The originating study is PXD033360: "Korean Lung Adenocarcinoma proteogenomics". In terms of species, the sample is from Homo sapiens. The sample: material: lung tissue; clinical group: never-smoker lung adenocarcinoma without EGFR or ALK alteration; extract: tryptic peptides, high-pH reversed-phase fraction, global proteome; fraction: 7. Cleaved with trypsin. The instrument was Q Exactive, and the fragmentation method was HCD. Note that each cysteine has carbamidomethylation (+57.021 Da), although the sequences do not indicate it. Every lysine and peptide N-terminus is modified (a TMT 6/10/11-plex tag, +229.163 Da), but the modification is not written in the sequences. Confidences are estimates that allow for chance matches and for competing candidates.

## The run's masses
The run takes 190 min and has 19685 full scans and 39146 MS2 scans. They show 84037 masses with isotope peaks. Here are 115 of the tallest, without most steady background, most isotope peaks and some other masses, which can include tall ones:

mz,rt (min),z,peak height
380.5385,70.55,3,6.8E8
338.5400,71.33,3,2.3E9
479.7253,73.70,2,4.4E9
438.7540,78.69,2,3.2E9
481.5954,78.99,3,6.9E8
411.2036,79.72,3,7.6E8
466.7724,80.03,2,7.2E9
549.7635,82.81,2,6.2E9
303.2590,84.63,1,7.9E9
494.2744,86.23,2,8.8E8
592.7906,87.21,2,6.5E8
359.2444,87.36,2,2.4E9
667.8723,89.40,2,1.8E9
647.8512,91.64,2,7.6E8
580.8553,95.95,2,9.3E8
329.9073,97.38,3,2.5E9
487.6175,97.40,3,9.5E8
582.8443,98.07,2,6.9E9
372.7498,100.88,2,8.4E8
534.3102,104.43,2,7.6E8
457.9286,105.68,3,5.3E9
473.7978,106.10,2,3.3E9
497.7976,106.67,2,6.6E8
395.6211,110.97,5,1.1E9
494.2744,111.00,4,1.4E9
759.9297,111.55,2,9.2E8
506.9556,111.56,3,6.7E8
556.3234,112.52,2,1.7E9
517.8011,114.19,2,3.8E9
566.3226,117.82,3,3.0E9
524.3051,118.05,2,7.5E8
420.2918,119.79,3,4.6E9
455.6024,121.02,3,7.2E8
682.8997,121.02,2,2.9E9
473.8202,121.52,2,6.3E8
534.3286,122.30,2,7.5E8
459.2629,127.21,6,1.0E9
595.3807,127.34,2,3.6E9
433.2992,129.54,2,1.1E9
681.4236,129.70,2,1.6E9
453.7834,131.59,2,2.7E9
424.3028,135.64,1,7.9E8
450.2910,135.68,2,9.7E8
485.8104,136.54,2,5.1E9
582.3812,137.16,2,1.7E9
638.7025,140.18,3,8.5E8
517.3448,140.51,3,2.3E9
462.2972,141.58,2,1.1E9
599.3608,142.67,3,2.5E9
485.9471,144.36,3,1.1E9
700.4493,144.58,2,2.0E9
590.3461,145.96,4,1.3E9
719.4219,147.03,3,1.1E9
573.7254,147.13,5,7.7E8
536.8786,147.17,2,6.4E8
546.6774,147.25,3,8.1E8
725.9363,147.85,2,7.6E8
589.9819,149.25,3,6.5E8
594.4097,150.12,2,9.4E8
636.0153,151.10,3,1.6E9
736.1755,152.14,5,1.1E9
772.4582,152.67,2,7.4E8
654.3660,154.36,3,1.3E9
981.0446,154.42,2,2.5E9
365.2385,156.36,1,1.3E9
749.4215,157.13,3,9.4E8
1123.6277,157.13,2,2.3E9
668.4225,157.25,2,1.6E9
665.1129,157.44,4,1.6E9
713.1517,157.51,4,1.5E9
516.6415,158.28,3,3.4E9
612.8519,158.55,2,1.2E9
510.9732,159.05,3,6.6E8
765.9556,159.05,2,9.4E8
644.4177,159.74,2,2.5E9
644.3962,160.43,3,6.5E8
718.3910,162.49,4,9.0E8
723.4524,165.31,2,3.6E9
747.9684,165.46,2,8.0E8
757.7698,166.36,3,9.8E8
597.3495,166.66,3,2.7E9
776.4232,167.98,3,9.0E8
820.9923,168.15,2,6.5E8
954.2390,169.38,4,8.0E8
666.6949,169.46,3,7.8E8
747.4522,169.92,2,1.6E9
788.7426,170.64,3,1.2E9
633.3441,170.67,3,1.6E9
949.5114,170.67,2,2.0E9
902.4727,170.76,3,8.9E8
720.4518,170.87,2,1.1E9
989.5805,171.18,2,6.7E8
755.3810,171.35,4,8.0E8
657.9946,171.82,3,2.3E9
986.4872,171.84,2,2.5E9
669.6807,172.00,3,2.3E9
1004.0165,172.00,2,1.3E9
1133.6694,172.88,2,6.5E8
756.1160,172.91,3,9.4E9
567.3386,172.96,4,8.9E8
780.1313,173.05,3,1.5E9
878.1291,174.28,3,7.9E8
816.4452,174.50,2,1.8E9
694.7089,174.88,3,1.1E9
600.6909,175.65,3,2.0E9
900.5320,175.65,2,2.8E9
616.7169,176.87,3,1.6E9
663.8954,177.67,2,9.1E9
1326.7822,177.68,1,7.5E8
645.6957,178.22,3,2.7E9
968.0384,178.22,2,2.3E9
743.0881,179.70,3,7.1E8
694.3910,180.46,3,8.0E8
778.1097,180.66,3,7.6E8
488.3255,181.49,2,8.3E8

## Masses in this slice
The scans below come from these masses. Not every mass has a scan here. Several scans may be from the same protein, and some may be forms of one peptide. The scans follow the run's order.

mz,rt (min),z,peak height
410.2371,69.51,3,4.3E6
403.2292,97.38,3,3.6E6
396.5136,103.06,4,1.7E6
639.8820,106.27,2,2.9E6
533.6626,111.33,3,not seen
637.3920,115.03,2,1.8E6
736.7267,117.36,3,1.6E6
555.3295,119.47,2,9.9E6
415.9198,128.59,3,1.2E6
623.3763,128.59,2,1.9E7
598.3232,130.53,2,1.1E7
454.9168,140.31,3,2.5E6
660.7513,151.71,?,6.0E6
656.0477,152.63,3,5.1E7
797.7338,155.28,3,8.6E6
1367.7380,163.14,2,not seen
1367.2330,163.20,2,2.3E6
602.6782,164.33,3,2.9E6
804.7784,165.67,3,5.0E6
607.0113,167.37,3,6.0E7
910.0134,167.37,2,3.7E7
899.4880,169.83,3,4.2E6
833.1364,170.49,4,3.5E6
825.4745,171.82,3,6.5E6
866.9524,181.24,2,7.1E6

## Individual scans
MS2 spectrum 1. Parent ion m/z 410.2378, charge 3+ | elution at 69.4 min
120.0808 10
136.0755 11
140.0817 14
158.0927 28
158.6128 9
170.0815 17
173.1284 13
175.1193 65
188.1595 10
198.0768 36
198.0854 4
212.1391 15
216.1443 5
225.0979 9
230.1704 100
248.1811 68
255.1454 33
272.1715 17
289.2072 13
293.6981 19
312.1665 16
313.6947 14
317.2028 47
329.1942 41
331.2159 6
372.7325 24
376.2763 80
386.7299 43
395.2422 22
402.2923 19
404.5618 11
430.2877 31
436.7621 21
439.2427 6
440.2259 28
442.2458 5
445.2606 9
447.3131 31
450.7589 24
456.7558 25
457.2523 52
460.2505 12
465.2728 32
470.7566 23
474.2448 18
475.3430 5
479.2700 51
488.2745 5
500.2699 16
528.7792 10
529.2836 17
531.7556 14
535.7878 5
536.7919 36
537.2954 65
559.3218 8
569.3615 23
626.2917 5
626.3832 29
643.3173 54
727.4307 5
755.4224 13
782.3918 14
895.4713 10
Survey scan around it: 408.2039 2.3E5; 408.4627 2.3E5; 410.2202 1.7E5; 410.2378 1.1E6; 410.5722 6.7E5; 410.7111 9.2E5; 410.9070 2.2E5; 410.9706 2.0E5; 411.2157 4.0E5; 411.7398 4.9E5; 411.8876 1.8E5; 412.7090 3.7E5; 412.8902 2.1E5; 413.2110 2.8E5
Top candidate: SLRGEQGPR [very high]
From: Collagen alpha-1(VIII) chain (COL8A1, P27658)
Fragment assignments: 158.0927 y1-NH3, 175.1193 y1, 230.1704 tag ion, 255.1454 y2-NH3, 272.1715 y2, 289.2072 a1, 293.6981 b3^2+, 312.1665 y3-NH3, 313.6947 b4-NH3^2+, 317.2028 b1, 329.1942 y3, 386.7299 b5^2+, 402.2923 a2, 404.5618 precursor-NH3^3+, 430.2877 b2, 439.2427 y4-H2O, 440.2259 y4-NH3, 442.2458 b6-NH3^2+, 450.7589 b6^2+, 456.7558 y8^2+, 457.2523 y4, 470.7566 b7-NH3^2+, 479.2700 b7^2+, 569.3615 b3-NH3, 626.2917 y6-NH3, 626.3832 b4-NH3, 643.3173 y6, 755.4224 b5-NH3, 782.3918 y7-NH3, 895.4713 y8-NH3

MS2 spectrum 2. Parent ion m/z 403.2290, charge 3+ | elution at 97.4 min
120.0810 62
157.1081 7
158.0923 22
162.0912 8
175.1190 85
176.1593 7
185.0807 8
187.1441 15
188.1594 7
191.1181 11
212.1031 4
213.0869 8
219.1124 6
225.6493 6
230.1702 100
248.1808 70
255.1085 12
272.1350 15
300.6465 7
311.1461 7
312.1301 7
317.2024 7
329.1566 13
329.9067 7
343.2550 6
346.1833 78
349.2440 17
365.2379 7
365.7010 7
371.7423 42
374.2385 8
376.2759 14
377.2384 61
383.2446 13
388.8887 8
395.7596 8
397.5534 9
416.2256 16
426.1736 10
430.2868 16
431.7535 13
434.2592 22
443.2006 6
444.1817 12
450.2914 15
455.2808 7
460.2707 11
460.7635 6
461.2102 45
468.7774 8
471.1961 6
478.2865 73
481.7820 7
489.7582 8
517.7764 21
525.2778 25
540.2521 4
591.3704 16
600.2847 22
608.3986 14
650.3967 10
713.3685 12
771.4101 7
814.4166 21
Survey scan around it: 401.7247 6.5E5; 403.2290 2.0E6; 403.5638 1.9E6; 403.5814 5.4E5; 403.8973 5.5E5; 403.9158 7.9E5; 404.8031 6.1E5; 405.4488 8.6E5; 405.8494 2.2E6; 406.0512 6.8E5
Top candidate: FTLRDGNR [very high]
From: Elongation factor Tu, mitochondrial (TUFM, P49411)
Fragment assignments: 120.0810 imm F, 157.1081 y1-H2O, 158.0923 y1-NH3, 175.1190 y1, 230.1702 tag ion, 272.1350 y2-NH3, 300.6465 y5-NH3^2+, 329.1566 y3-NH3, 346.1833 y3, 349.2440 a1, 365.2379 b4-H2O^2+, 365.7010 y6^2+, 374.2385 b4^2+, 377.2384 b1, 397.5534 precursor-NH3^3+, 416.2256 y7^2+, 431.7535 b5^2+, 443.2006 y4-H2O, 444.1817 y4-NH3, 450.2914 a2, 461.2102 y4, 478.2865 b2, 591.3704 b3, 600.2847 y5-NH3, 713.3685 y6-NH3, 814.4166 y7-NH3

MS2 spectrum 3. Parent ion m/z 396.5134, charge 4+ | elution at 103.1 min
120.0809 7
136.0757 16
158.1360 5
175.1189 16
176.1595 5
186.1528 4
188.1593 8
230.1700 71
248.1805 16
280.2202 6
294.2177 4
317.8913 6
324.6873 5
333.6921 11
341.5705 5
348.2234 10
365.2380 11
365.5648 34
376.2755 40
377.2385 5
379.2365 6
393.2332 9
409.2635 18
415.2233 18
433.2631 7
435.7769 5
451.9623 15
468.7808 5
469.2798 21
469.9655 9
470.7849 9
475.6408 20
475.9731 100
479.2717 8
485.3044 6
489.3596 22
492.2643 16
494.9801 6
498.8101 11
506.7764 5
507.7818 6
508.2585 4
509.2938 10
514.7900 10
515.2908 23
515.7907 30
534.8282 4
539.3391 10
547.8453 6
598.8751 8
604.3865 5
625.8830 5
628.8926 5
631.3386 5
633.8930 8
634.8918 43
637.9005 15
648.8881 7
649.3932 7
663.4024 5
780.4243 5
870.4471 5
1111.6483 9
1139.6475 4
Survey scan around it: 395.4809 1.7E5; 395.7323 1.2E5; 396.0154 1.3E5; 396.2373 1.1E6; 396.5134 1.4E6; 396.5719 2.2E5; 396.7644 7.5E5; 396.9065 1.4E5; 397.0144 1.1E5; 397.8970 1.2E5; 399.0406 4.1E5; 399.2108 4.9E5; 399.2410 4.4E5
Top candidate: no reliable match

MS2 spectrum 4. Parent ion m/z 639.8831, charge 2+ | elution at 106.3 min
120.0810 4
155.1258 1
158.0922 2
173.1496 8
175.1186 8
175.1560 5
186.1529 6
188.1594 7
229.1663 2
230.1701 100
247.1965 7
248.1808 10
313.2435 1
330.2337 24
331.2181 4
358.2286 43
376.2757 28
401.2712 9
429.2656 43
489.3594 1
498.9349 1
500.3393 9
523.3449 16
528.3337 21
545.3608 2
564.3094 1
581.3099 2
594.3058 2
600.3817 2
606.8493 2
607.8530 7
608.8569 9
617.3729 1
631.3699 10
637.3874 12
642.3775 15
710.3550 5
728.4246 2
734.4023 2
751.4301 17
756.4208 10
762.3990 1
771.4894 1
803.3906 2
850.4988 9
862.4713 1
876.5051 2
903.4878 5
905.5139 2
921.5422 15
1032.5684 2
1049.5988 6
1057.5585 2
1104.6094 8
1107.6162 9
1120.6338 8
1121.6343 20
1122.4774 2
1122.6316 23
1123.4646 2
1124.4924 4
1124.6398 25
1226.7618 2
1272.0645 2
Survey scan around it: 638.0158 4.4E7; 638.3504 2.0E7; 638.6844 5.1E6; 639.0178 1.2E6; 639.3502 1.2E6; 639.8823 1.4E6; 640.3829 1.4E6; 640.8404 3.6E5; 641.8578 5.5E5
Top candidate: QAVNNFK [very high]
From: E3 ubiquitin-protein ligase RBBP6 (RBBP6, Q7Z6E9)
Fragment assignments: 120.0810 imm F, 230.1701 tag ion, 330.2337 a1, 358.2286 b1, 376.2757 y1, 401.2712 a2, 429.2656 b2, 500.3393 a3, 523.3449 y2, 528.3337 b3, 631.3699 precursor-NH3^2+, 637.3874 y3, 642.3775 b4, 728.4246 a5, 734.4023 y4-NH3, 751.4301 y4, 756.4208 b5, 850.4988 y5, 903.4878 b6, 921.5422 y6

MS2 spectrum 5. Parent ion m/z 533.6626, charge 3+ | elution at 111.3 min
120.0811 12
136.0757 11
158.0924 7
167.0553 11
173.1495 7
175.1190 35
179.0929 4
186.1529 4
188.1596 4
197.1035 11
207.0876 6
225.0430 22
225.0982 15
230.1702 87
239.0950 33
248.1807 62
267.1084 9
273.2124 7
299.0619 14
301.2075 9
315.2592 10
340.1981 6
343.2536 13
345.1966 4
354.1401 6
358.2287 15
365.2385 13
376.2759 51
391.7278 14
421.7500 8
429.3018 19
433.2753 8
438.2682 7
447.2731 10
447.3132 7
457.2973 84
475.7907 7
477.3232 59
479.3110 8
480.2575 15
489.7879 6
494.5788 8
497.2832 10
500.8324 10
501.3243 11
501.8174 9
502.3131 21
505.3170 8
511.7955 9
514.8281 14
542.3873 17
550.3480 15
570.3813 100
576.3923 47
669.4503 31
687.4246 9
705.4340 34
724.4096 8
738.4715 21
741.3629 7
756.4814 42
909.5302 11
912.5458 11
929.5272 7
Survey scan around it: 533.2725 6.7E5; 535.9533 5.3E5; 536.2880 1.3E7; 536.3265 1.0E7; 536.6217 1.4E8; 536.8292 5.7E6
Top candidate: AGVLVSHEVTK isolated at M+1 [very high]
From: Histone-lysine N-methyltransferase 2C (KMT2C, Q8NEZ4)
Fragment assignments: 197.1035 int SH-CO, 207.0876 int SH-H2O, 225.0982 int SH, 230.1702 tag ion, 267.1084 int HE, 273.2124 a1, 301.2075 b1, 354.1401 int SHE, 358.2287 b2, 376.2759 y1, 421.7500 y5^2+, 429.3018 a3, 438.2682 b7-H2O^2+, 447.2731 b7^2+, 457.2973 b3, 477.3232 y2, 511.7955 b8^2+, 542.3873 a4, 570.3813 b4, 576.3923 y3, 669.4503 b5, 687.4246 y4-H2O, 705.4340 y4, 738.4715 b6-H2O, 756.4814 b6, 929.5272 y6

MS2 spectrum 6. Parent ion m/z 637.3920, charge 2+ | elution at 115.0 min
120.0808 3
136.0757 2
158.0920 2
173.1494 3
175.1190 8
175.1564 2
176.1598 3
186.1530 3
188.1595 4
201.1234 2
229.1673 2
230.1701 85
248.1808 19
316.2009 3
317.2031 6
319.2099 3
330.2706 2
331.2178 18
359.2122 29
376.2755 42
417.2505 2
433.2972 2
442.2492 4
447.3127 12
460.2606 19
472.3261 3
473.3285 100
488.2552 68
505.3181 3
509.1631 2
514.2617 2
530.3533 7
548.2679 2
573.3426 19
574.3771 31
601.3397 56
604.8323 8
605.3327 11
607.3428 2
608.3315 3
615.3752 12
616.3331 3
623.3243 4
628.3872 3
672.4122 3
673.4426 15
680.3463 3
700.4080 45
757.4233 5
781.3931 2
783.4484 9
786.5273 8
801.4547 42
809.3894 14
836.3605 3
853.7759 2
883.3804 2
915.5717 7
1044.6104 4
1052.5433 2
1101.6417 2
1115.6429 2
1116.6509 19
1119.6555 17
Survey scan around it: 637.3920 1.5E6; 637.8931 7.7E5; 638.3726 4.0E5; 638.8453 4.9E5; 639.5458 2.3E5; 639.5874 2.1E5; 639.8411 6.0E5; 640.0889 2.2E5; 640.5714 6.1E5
Top candidate: EEIVTPK [very high]
From: Cyclin-dependent kinase 12 (CDK12, Q9NYV4)
Fragment assignments: 201.1234 int VT, 230.1701 tag ion, 331.2178 a1, 359.2122 b1, 376.2755 y1, 460.2606 a2, 473.3285 y2, 488.2552 b2, 573.3426 a3, 574.3771 y3, 601.3397 b3, 628.3872 precursor-H2O^2+, 672.4122 a4, 673.4426 y4, 700.4080 b4, 783.4484 b5-H2O, 786.5273 y5, 801.4547 b5, 915.5717 y6

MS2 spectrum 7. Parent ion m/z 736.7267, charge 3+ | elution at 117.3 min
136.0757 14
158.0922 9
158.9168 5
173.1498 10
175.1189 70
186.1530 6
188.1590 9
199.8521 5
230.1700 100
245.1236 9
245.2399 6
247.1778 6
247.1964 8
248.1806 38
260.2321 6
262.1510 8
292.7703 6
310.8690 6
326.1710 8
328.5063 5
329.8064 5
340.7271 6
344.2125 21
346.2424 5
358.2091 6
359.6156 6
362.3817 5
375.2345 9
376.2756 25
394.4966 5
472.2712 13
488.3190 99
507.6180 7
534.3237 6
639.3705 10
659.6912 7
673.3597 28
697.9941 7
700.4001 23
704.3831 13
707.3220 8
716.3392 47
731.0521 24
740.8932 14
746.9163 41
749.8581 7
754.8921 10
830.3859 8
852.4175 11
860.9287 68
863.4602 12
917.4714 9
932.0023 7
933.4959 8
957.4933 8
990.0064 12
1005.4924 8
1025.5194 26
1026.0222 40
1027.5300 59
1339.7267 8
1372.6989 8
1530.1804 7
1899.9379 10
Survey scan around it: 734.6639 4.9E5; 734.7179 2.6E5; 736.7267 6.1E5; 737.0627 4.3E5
Top candidate: NQEDNTGKYPDIISR [very high]
From: DNA ligase 1 (LIG1, P18858)
Fragment assignments: 136.0757 imm Y, 158.0922 y1-NH3, 175.1189 y1, 230.1700 tag ion, 245.1236 y2-NH3, 262.1510 y2, 326.1710 int PDI, 344.2125 b1, 358.2091 y3-NH3, 375.2345 y3, 472.2712 b2, 488.3190 y4, 639.3705 y9^2+, 673.3597 b8^2+, 700.4001 y6, 716.3392 b4, 731.0521 precursor-NH3^3+, 746.9163 y11^2+, 754.8921 b9^2+, 830.3859 b5, 852.4175 b11-NH3^2+, 860.9287 b11^2+, 863.4602 y7, 917.4714 b12^2+

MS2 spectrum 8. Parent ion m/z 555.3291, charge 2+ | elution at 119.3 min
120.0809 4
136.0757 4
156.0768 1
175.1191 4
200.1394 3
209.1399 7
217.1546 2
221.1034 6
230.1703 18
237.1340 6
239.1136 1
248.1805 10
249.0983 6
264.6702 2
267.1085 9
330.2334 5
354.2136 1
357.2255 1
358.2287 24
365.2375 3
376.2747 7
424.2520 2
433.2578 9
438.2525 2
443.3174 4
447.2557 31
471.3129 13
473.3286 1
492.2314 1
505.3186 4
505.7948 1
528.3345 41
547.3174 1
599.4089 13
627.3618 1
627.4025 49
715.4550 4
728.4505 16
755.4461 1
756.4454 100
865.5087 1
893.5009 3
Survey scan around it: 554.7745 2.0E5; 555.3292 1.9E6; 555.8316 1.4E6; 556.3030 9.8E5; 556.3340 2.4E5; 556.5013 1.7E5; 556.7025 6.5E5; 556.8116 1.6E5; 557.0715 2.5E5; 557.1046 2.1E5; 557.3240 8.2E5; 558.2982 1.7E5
Top candidate: QIGVEHVV [very high]
From: Elongation factor Tu, mitochondrial (TUFM, P49411)
Fragment assignments: 209.1399 int HV-CO, 217.1546 y2, 230.1703 tag ion, 237.1340 int HV, 239.1136 int EH-CO, 249.0983 int EH-H2O, 267.1085 int EH, 330.2334 a1, 354.2136 y3, 358.2287 b1, 438.2525 b6-H2O^2+, 443.3174 a2, 447.2557 b6^2+, 471.3129 b2, 528.3345 b3, 599.4089 a4, 627.4025 b4, 728.4505 a5, 756.4454 b5, 865.5087 a6, 893.5009 b6

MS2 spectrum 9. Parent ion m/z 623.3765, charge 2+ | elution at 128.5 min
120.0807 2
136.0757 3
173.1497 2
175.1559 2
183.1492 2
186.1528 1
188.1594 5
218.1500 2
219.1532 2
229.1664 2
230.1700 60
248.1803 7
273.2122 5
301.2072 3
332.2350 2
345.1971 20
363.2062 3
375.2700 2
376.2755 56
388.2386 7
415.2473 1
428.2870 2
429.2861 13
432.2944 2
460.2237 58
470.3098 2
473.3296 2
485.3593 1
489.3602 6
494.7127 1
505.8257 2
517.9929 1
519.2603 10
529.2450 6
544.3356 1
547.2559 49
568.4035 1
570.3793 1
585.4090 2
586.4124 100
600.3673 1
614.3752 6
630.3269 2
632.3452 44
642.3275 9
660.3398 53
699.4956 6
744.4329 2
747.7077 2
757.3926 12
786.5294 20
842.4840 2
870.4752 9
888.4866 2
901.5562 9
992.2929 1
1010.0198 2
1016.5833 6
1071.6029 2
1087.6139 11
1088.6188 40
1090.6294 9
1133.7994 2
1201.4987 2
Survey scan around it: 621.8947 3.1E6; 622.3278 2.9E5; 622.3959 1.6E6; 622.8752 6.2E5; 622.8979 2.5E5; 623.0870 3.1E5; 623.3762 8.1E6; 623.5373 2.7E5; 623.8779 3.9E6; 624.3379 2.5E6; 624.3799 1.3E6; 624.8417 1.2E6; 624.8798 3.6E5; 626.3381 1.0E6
Top candidate: DDSLPIK [very high]
From: CD2-associated protein (CD2AP, Q9Y5K6)
Fragment assignments: 230.1700 tag ion, 345.1971 b1, 376.2755 y1, 460.2237 b2, 489.3602 y2, 519.2603 a3, 529.2450 b3-H2O, 547.2559 b3, 568.4035 y3-H2O, 586.4124 y3, 614.3752 precursor-H2O^2+, 632.3452 a4, 642.3275 b4-H2O, 660.3398 b4, 699.4956 y4, 757.3926 b5, 786.5294 y5, 842.4840 a6, 870.4752 b6, 901.5562 y6

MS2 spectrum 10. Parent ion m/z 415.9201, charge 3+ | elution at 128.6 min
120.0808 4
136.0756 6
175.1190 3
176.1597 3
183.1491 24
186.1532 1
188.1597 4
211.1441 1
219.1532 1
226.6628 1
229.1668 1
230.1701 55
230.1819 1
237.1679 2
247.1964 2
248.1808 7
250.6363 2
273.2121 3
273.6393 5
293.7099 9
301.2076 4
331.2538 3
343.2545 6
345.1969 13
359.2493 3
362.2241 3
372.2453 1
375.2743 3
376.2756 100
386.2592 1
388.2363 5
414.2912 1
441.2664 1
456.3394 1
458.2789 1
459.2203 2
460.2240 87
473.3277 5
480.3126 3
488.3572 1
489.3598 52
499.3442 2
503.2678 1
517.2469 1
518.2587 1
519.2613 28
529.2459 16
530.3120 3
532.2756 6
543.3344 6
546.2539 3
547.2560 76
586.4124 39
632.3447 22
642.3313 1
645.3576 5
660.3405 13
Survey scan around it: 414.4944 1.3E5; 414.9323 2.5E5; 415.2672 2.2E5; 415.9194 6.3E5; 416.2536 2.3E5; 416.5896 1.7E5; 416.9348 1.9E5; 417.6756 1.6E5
Same neutral mass as scan 9, in a different charge state and at about the same time. Shared peaks include scan 9's b1, b2, b3, b4, y1, y2 and y3.
Top candidate: DDSLPIK [very high]
From: CD2-associated protein (CD2AP, Q9Y5K6)
Fragment assignments: 183.1491 int LP-CO, 211.1441 int LP, 230.1701 tag ion, 293.7099 y3^2+, 345.1969 b1, 359.2493 y1-NH3, 376.2756 y1, 460.2240 b2, 489.3598 y2, 519.2613 a3, 529.2459 b3-H2O, 547.2560 b3, 586.4124 y3, 632.3447 a4, 642.3313 b4-H2O, 660.3405 b4

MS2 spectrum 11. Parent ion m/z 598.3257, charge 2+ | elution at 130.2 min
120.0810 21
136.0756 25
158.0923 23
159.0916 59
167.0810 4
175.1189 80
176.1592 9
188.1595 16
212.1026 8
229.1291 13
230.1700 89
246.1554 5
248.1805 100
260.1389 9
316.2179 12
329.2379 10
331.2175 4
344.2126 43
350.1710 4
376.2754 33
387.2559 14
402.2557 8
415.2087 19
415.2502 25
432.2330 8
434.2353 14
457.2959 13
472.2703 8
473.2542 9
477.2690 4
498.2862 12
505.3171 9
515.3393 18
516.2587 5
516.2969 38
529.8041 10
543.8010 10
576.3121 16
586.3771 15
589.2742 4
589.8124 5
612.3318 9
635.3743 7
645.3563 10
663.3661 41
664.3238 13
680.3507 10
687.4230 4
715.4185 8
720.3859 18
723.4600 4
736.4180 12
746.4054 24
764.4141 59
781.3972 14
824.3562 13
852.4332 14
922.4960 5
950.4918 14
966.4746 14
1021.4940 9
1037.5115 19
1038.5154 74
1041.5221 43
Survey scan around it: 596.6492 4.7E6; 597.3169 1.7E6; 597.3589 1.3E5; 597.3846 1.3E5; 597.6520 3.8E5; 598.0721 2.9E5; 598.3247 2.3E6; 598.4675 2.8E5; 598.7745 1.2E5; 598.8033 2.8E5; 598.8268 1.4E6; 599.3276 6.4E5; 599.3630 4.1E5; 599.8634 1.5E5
Top candidate: NATFTWAR [very high]
From: Multidrug resistance-associated protein 1 (ABCC1, P33527)
Fragment assignments: 120.0810 imm F, 158.0923 y1-NH3, 159.0916 imm W, 175.1189 y1, 229.1291 y2-NH3, 230.1700 tag ion, 246.1554 y2, 316.2179 a1, 344.2126 b1, 350.1710 int TFT, 387.2559 a2, 415.2087 y3-NH3, 415.2502 b2, 432.2330 y3, 498.2862 b3-H2O, 516.2587 y4-NH3, 516.2969 b3, 589.8124 precursor-NH3^2+, 635.3743 a4, 645.3563 b4-H2O, 663.3661 b4, 680.3507 y5, 736.4180 a5, 746.4054 b5-H2O, 764.4141 b5, 781.3972 y6, 852.4332 y7, 922.4960 a6, 950.4918 b6

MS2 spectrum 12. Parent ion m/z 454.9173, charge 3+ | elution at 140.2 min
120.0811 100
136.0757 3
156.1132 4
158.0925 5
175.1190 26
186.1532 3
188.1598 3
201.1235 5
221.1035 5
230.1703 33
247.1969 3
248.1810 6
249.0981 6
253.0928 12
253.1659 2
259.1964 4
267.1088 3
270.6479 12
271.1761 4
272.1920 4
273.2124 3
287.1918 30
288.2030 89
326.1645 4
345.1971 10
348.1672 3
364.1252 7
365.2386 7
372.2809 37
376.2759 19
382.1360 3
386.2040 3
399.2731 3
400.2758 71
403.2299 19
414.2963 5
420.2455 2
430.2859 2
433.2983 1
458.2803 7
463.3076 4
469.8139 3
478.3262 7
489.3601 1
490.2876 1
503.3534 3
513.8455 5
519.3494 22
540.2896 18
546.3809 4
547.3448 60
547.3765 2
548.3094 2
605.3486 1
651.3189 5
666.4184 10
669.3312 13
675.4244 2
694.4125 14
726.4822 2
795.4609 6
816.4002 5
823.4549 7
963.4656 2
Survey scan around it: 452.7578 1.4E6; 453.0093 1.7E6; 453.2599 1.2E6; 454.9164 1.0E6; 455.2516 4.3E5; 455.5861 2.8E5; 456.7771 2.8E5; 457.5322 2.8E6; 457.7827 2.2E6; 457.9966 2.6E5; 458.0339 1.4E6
Top candidate: GLFFEHDLR [very high]
From: Protein CASC3 (CASC3, O15234)
Fragment assignments: 120.0811 imm F, 158.0925 y1-NH3, 175.1190 y1, 230.1703 tag ion, 249.0981 int EH-H2O, 253.0928 int HD, 259.1964 a1, 267.1088 int EH, 270.6479 y4^2+, 271.1761 y2-NH3, 287.1918 b1, 288.2030 y2, 326.1645 y5-H2O^2+, 364.1252 int EHD-H2O, 372.2809 a2, 382.1360 int EHD, 386.2040 y3-NH3, 400.2758 b2, 403.2299 y3, 519.3494 a3, 540.2896 y4, 547.3448 b3, 651.3189 y5-H2O, 666.4184 a4, 669.3312 y5, 694.4125 b4, 795.4609 a5, 816.4002 y6, 823.4549 b5, 963.4656 y7

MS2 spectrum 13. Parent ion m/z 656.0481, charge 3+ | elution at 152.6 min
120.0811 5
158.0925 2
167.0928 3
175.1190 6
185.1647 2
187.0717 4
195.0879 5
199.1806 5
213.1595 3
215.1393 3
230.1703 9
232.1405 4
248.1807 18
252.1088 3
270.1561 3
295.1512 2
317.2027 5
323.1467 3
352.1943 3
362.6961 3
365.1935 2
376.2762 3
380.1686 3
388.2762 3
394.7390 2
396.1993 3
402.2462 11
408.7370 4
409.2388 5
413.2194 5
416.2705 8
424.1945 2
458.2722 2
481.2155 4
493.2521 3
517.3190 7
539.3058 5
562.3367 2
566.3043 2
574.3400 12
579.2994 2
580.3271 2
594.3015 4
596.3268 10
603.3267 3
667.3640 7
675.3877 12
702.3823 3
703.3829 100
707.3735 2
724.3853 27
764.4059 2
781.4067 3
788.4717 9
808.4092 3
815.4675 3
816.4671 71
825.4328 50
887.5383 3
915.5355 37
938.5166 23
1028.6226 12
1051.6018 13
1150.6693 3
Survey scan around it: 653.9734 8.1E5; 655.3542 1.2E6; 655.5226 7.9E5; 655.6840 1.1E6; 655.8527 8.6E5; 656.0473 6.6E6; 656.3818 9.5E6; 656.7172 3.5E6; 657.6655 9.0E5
Top candidate: SVTGEIVLITGAGHGIGR [very high]
From: Estradiol 17-beta-dehydrogenase 11 (HSD17B11, Q8NBQ5)
Fragment assignments: 158.0925 y1-NH3, 167.0928 int GH-CO, 175.1190 y1, 185.1647 int IV-CO, 187.0717 int GE, 195.0879 int GH, 213.1595 int IV, 215.1393 int IT, 230.1703 tag ion, 232.1405 y2, 252.1088 int GHG, 270.1561 y5^2+, 317.2027 b1, 323.1467 int GAGH, 362.6961 y8^2+, 365.1935 int GHGI, 388.2762 a2, 402.2462 y4, 413.2194 y9^2+, 416.2705 b2, 517.3190 b3, 539.3058 y5, 574.3400 b4, 579.2994 y6-NH3, 596.3268 y6, 667.3640 y7, 675.3877 a5, 703.3829 b5, 724.3853 y8, 788.4717 a6, 808.4092 y9-NH3, 816.4671 b6, 825.4328 y9, 887.5383 a7, 915.5355 b7, 938.5166 y10, 1028.6226 b8, 1051.6018 y11, 1150.6693 y12

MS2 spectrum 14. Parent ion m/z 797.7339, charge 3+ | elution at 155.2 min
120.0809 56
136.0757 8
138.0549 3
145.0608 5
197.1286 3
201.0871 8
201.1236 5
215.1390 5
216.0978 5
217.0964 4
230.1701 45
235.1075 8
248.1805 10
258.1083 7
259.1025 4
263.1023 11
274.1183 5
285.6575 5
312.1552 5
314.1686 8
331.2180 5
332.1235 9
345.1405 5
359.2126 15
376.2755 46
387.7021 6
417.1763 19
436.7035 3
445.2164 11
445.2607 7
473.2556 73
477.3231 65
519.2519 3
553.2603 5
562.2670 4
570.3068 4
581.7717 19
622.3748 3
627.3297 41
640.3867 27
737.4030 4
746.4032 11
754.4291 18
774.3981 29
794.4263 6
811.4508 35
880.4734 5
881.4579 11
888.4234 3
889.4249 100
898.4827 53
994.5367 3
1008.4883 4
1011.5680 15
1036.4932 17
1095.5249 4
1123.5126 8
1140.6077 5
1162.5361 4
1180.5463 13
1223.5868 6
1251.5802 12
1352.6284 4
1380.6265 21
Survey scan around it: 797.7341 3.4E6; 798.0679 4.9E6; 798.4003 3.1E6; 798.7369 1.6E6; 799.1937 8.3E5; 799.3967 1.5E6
Top candidate: ENPGFDFSGAEISGNYTK [very high]
From: NudC domain-containing protein 2 (NUDCD2, Q8WVJ2)
Fragment assignments: 120.0809 imm F, 136.0757 imm Y, 145.0608 int SG, 201.0871 int AE, 201.1236 int IS, 216.0978 int SGA, 217.0964 int FS-H2O, 230.1701 tag ion, 235.1075 int FS, 258.1083 int GAE, 259.1025 int SGN, 263.1023 int FD, 314.1686 int AEI, 331.2180 a1, 345.1405 int SGAE, 359.2126 b1, 376.2755 y1, 417.1763 int PGFD, 445.2607 a2, 473.2556 b2, 477.3231 y2, 570.3068 b3, 622.3748 y3-H2O, 627.3297 b4, 640.3867 y3, 737.4030 y4-NH3, 746.4032 a5, 754.4291 y4, 774.3981 b5, 794.4263 y5-NH3, 811.4508 y5, 880.4734 y6-H2O, 881.4579 y6-NH3, 889.4249 b6, 898.4827 y6, 994.5367 y7-NH3, 1008.4883 y17-NH3^2+, 1011.5680 y7, 1036.4932 b7, 1140.6077 y8, 1162.5361 b9-H2O, 1180.5463 b9, 1223.5868 a10, 1251.5802 b10, 1352.6284 a11, 1380.6265 b11

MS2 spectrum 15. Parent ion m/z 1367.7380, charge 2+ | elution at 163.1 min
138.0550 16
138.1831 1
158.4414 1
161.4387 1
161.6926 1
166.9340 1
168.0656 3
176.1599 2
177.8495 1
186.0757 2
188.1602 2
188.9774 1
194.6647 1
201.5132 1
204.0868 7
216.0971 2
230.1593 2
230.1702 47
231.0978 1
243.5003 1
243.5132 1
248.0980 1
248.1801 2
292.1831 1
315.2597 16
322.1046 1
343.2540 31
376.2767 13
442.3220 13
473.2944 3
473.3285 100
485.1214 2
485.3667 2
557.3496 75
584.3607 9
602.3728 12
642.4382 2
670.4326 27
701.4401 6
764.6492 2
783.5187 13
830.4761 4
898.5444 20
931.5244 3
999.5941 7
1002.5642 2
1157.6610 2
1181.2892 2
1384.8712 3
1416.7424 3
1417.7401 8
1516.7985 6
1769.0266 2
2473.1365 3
Top candidate: IVDIIDTTGSGDVNTATEVEPK isolated at M+2 [very high]
From: Tripeptidyl-peptidase 2 (TPP2, P29144)
Fragment assignments: 216.0971 int NT, 230.1702 tag ion, 231.0978 int TE, 315.2597 a1, 343.2540 b1, 376.2767 y1, 442.3220 b2, 473.3285 y2, 557.3496 b3, 584.3607 y3-H2O, 602.3728 y3, 642.4382 a4, 670.4326 b4, 701.4401 y4, 783.5187 b5, 830.4761 y5, 898.5444 b6, 931.5244 y6, 999.5941 b7, 1002.5642 y7, 1157.6610 b9, 1416.7424 b12, 1417.7401 b12 M+1

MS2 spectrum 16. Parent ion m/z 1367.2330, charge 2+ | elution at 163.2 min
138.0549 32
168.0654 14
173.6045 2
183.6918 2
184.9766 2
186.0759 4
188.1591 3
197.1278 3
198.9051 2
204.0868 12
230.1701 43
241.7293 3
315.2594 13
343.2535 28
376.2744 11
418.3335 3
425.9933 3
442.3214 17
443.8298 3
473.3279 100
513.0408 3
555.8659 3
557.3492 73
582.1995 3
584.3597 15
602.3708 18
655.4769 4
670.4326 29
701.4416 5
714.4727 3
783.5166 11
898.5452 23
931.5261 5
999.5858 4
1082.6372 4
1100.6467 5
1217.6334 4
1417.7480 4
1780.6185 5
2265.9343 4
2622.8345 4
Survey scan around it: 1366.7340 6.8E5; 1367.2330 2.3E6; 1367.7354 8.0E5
Top candidate: IVDIIDTTGSGDVNTATEVEPK isolated at M+1 [very high]
From: Tripeptidyl-peptidase 2 (TPP2, P29144)
Fragment assignments: 230.1701 tag ion, 315.2594 a1, 343.2535 b1, 376.2744 y1, 442.3214 b2, 473.3279 y2, 557.3492 b3, 584.3597 y3-H2O, 602.3708 y3, 670.4326 b4, 701.4416 y4, 783.5166 b5, 898.5452 b6, 931.5261 y6, 999.5858 b7, 1082.6372 b8-H2O, 1100.6467 b8

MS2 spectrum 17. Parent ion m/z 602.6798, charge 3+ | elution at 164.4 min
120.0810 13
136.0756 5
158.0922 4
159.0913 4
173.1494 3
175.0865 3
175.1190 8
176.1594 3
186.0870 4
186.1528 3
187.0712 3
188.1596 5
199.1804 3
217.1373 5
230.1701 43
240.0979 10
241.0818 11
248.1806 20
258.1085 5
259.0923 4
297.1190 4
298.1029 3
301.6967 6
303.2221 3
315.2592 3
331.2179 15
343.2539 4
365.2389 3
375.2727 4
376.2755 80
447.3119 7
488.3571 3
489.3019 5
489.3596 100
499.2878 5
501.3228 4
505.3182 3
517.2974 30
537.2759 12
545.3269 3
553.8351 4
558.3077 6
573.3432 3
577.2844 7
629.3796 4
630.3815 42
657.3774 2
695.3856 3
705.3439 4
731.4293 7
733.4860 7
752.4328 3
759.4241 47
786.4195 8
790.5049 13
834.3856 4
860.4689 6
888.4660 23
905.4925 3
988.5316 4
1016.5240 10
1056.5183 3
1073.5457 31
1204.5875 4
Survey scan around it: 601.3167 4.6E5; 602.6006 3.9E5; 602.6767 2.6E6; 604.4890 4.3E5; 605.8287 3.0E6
Top candidate: TWLEEQGMILK [very high]
From: DNA ligase 1 (LIG1, P18858)
Fragment assignments: 158.0922 int QG-CO, 159.0913 imm W, 186.0870 int QG, 230.1701 tag ion, 240.0979 int EQ-H2O, 241.0818 int EE-H2O, 258.1085 int EQ, 259.0923 int EE, 303.2221 a1, 331.2179 b1, 376.2755 y1, 489.3019 a2, 489.3596 y2, 499.2878 b2-H2O, 517.2974 b2, 630.3815 b3, 731.4293 a4, 733.4860 y4, 759.4241 b4, 790.5049 y5, 860.4689 a5, 888.4660 b5, 988.5316 a6, 1016.5240 b6, 1056.5183 b7-NH3, 1073.5457 b7, 1204.5875 b8

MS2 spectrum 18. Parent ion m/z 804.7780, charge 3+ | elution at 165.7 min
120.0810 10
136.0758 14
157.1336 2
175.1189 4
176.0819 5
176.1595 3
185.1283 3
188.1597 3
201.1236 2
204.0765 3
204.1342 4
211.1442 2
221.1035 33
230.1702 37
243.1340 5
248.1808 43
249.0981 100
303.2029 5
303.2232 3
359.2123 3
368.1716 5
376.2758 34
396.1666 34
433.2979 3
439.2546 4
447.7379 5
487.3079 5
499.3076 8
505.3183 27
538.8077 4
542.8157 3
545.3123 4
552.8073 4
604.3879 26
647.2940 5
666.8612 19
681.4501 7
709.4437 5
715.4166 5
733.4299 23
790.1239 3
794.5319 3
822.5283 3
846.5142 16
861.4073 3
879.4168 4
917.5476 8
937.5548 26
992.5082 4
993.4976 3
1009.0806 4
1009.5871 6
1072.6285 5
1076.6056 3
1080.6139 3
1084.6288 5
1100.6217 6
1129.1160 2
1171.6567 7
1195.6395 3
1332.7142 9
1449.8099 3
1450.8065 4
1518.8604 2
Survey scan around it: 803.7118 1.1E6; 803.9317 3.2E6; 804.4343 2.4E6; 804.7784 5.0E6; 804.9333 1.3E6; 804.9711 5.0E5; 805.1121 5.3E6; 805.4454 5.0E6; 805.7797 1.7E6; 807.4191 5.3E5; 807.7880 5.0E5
Top candidate: Q(-nh3)HFPATPLLDYALEVEK [moderate]
From: ATP-citrate synthase (ACLY, P53396), if the peptide is right
Fragment assignments: 120.0810 imm F, 136.0758 imm Y, 230.1702 tag ion, 376.2758 y1, 439.2546 int PLLD, 447.7379 b6^2+, 487.3079 y2-H2O, 505.3183 y2, 552.8073 b8^2+, 604.3879 y3, 666.8612 b10^2+, 715.4166 y4-H2O, 733.4299 y4, 846.5142 y5, 917.5476 y6, 1080.6139 y7, 1195.6395 y8, 1332.7142 b10, 1518.8604 y11

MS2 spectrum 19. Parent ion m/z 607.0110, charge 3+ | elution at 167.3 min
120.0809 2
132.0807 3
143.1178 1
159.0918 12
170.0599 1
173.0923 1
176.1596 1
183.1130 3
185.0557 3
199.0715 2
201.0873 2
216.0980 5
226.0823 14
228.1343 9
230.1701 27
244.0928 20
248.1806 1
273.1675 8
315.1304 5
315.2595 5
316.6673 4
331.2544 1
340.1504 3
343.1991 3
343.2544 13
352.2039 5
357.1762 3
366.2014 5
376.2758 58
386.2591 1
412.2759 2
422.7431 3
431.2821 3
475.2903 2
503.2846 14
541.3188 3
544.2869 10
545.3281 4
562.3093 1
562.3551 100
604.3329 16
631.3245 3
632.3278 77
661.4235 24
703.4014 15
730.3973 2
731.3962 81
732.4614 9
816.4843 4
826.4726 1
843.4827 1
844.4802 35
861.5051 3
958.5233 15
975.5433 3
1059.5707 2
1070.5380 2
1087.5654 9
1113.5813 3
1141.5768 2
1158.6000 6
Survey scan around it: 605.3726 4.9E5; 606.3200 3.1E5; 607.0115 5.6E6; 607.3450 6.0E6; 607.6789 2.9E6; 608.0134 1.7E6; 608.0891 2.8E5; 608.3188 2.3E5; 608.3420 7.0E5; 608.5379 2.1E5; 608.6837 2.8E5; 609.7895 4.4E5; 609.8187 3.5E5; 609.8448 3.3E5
Top candidate: ICEVINEAVWK [very high]
From: Tripeptidyl-peptidase 2 (TPP2, P29144)
Fragment assignments: 159.0918 imm W, 173.0923 int EA-CO, 201.0873 int EA, 216.0980 int NE-CO, 226.0823 int NE-H2O, 228.1343 int IN, 230.1701 tag ion, 244.0928 int NE, 273.1675 y2-NH3^2+, 315.1304 int NEA, 315.2595 a1, 343.2544 b1, 357.1762 int INE, 376.2758 y1, 422.7431 y5-NH3^2+, 475.2903 a2, 503.2846 b2, 545.3281 y2-NH3, 562.3551 y2, 604.3329 a3, 632.3278 b3, 661.4235 y3, 703.4014 a4, 731.3962 b4, 732.4614 y4, 816.4843 a5, 826.4726 b5-H2O, 844.4802 b5, 861.5051 y5, 958.5233 b6, 975.5433 y6, 1059.5707 a7, 1070.5380 b7-NH3, 1087.5654 b7, 1141.5768 b8-NH3, 1158.6000 b8

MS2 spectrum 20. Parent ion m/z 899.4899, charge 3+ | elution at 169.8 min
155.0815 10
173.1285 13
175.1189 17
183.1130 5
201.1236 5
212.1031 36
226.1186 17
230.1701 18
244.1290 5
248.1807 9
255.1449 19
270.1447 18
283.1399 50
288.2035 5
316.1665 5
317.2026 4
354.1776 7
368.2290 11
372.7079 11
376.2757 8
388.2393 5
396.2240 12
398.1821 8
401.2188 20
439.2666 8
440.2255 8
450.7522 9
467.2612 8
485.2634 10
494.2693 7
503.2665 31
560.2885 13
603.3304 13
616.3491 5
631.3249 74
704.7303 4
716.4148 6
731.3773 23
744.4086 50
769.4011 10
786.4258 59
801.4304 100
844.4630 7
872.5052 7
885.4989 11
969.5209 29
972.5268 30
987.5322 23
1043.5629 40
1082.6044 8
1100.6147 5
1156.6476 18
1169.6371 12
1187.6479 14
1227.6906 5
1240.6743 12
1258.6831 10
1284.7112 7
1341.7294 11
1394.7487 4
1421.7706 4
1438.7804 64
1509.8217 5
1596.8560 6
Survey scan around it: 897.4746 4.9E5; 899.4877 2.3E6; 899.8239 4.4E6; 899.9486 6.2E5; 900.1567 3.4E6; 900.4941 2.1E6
Top candidate: SADGALGVSISAPGGAIASVPNWTLR [very high]
From: Tripeptidyl-peptidase 2 (TPP2, P29144)
Fragment assignments: 155.0815 int PG, 173.1285 int SI-CO, 175.1189 y1, 183.1130 int SI-H2O, 201.1236 int SI, 212.1031 int PN, 226.1186 int APG, 230.1701 tag ion, 244.1290 int GVS, 283.1399 int APGG, 288.2035 y2, 317.2026 b1, 388.2393 b2, 396.2240 int PGGAI, 398.1821 int PNW, 401.2188 int WTL, 467.2612 int PGGAIA, 503.2665 b3, 560.2885 b4, 603.3304 a5, 631.3249 b5, 716.4148 a6, 744.4086 b6, 769.4011 y6-NH3, 786.4258 y6, 801.4304 b7, 885.4989 y7, 969.5209 b9-H2O, 972.5268 y8, 987.5322 b9, 1043.5629 y9, 1082.6044 b10-H2O, 1100.6147 b10, 1156.6476 y10, 1169.6371 b11-H2O, 1187.6479 b11, 1227.6906 y11, 1240.6743 b12-H2O, 1258.6831 b12, 1284.7112 y12, 1341.7294 y13, 1394.7487 b14-H2O, 1438.7804 y14, 1509.8217 y15, 1596.8560 y16

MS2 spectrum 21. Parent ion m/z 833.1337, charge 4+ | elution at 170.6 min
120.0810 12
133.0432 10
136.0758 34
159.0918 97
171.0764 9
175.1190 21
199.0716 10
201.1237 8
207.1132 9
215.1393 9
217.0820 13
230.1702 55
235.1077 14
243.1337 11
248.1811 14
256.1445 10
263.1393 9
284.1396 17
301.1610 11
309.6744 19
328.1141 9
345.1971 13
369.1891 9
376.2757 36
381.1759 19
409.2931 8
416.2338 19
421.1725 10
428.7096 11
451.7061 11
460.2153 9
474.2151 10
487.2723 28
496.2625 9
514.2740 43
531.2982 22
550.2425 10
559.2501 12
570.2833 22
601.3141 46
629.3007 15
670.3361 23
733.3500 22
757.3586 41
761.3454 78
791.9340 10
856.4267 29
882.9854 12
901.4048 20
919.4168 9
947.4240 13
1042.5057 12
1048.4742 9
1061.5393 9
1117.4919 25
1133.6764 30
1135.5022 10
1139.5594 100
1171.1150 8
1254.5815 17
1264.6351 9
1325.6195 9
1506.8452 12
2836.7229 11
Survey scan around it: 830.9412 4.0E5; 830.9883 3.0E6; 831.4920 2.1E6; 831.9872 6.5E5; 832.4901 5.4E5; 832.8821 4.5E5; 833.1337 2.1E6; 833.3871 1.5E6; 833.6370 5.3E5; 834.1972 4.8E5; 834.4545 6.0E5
Top candidate: DAANCWTSLLESEYAADPWVQDQM(ox)QR [high]
From: NudC domain-containing protein 2 (NUDCD2, Q8WVJ2)
Fragment assignments: 133.0432 imm C(cam), 136.0758 imm Y, 159.0918 imm W, 175.1190 y1, 230.1702 tag ion, 345.1971 b1, 416.2338 b2, 421.1725 int YAAD, 451.7061 y7-H2O^2+, 487.2723 b3, 514.2740 y4-CH4SO, 601.3141 b4, 629.3007 y5-CH4SO, 733.3500 a5, 757.3586 y6-CH4SO, 761.3454 b5, 856.4267 y7-CH4SO, 947.4240 b6, 1042.5057 y8-CH4SO, 1048.4742 b7, 1117.4919 b8-H2O, 1135.5022 b8, 1139.5594 y9-CH4SO, 1254.5815 y10-CH4SO, 1325.6195 y11-CH4SO

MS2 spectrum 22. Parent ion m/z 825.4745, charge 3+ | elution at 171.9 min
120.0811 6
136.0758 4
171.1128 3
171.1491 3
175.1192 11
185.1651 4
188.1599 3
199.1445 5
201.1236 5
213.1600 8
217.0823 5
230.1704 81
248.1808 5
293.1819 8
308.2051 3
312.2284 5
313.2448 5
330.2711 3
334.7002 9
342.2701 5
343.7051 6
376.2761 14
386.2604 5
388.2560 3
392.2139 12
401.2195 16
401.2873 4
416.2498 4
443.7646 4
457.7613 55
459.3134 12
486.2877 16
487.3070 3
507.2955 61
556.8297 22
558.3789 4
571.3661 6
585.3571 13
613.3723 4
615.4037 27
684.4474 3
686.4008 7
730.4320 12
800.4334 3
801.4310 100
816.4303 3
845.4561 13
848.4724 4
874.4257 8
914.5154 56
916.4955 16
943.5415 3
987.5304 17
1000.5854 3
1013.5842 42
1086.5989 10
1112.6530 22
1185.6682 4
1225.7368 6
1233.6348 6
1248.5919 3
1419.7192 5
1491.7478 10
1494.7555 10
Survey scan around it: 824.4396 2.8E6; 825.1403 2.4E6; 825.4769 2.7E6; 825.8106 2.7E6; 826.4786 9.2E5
Top candidate: GAQVTDIVVLVVAADDGVM(ox)K [high]
From: Translation initiation factor IF-2, mitochondrial (MTIF2, P46199)
Fragment assignments: 230.1704 tag ion, 312.2284 int IVV, 376.2761 y1, 459.3134 y2-CH4SO, 486.2877 b3, 558.3789 y3-CH4SO, 585.3571 b4, 615.4037 y4-CH4SO, 686.4008 b5, 730.4320 y5-CH4SO, 801.4310 b6, 845.4561 y6-CH4SO, 914.5154 b7, 916.4955 y7-CH4SO, 987.5304 y8-CH4SO, 1013.5842 b8, 1086.5989 y9-CH4SO, 1112.6530 b9, 1185.6682 y10-CH4SO, 1225.7368 b10

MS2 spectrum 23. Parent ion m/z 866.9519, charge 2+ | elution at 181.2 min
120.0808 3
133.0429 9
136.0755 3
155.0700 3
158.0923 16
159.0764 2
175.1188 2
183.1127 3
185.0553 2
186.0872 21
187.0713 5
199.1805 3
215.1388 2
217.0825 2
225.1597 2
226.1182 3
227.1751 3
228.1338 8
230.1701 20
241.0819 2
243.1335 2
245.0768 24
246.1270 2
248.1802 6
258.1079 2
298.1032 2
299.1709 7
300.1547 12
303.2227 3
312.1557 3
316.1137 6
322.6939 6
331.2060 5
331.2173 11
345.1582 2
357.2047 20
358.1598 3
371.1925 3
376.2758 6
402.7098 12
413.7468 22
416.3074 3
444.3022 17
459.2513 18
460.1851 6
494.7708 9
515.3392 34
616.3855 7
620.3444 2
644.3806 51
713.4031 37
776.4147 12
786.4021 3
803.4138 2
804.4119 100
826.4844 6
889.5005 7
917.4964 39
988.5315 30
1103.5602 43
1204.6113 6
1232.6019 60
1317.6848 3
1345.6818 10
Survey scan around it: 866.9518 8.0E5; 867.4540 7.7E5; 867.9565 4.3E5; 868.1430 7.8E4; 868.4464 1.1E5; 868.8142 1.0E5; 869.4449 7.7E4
Top candidate: TIAECLADELINAA [very high]
From: Small ribosomal subunit protein uS7 (RPS5, P46782)
Fragment assignments: 133.0429 imm C(cam), 158.0923 int NA-CO, 159.0764 int AD-CO, 186.0872 int NA, 187.0713 int AD, 199.1805 int LI-CO, 215.1388 int EL-CO, 217.0825 int DE-CO, 227.1751 int LI, 228.1338 int IN, 230.1701 tag ion, 243.1335 int EL, 245.0768 int DE, 258.1079 y3-NH3, 298.1032 int ADE-H2O, 299.1709 int INA, 300.1547 int LAD, 303.2227 a1, 316.1137 int ADE, 331.2173 b1, 345.1582 int CLA, 358.1598 int DEL, 371.1925 y4-NH3, 416.3074 a2, 444.3022 b2, 460.1851 int CLAD, 515.3392 b3, 616.3855 a4, 644.3806 b4, 776.4147 a5, 786.4021 b5-H2O, 804.4119 b5, 889.5005 a6, 917.4964 b6, 988.5315 b7, 1103.5602 b8, 1204.6113 a9, 1232.6019 b9, 1317.6848 a10, 1345.6818 b10

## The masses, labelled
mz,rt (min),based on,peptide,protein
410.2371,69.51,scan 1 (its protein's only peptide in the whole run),SLRGEQGPR,COL8A1 (rests on one peptide)
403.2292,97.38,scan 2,FTLRDGNR,TUFM
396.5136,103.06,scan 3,no label,-
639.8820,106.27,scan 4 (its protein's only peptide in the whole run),QAVNNFK,RBBP6 (rests on one peptide)
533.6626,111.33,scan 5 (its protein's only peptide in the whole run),AGVLVSHEVTK isolated at M+1,KMT2C (rests on one peptide)
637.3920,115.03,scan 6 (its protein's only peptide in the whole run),EEIVTPK,CDK12 (rests on one peptide)
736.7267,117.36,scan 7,NQEDNTGKYPDIISR,LIG1
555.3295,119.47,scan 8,QIGVEHVV,TUFM
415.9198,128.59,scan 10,DDSLPIK,CD2AP
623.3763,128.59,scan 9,DDSLPIK,CD2AP
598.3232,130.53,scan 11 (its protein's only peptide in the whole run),NATFTWAR,ABCC1 (rests on one peptide)
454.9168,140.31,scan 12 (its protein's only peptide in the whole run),GLFFEHDLR,CASC3 (rests on one peptide)
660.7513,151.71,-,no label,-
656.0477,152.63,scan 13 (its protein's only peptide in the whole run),SVTGEIVLITGAGHGIGR,HSD17B11 (rests on one peptide)
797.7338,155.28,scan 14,ENPGFDFSGAEISGNYTK,NUDCD2
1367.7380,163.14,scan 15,IVDIIDTTGSGDVNTATEVEPK isolated at M+2,TPP2
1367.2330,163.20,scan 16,IVDIIDTTGSGDVNTATEVEPK isolated at M+1,TPP2
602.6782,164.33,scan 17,TWLEEQGMILK,LIG1
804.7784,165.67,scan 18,Q(-nh3)HFPATPLLDYALEVEK (uncertain),"ACLY, if the peptide is right"
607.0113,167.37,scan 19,ICEVINEAVWK,TPP2
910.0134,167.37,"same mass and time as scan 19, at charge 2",ICEVINEAVWK,TPP2
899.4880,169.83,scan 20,SADGALGVSISAPGGAIASVPNWTLR,TPP2
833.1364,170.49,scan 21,DAANCWTSLLESEYAADPWVQDQM(ox)QR,NUDCD2
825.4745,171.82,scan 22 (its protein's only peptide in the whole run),GAQVTDIVVLVVAADDGVM(ox)K,MTIF2 (rests on one peptide)
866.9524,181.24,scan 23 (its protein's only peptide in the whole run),TIAECLADELINAA,RPS5 (rests on one peptide)

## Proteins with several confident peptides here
- Scans 2 and 8: 2 peptides of Elongation factor Tu, mitochondrial (TUFM, P49411). These scans cover residues 173-180 and 425-432 of its 455 residues.
- Scans 7 and 17: 2 peptides of DNA ligase 1 (LIG1, P18858). These scans cover residues 494-504 and 590-604 of its 919 residues.
- Scans 14 and 21: 2 peptides of NudC domain-containing protein 2 (NUDCD2, Q8WVJ2). These scans cover residues 95-120 and 130-147 of its 157 residues.
- Scans 15, 16, 19 and 20: 3 peptides of Tripeptidyl-peptidase 2 (TPP2, P29144). These scans cover residues 64-85, 341-351 and 415-440 of its 1249 residues.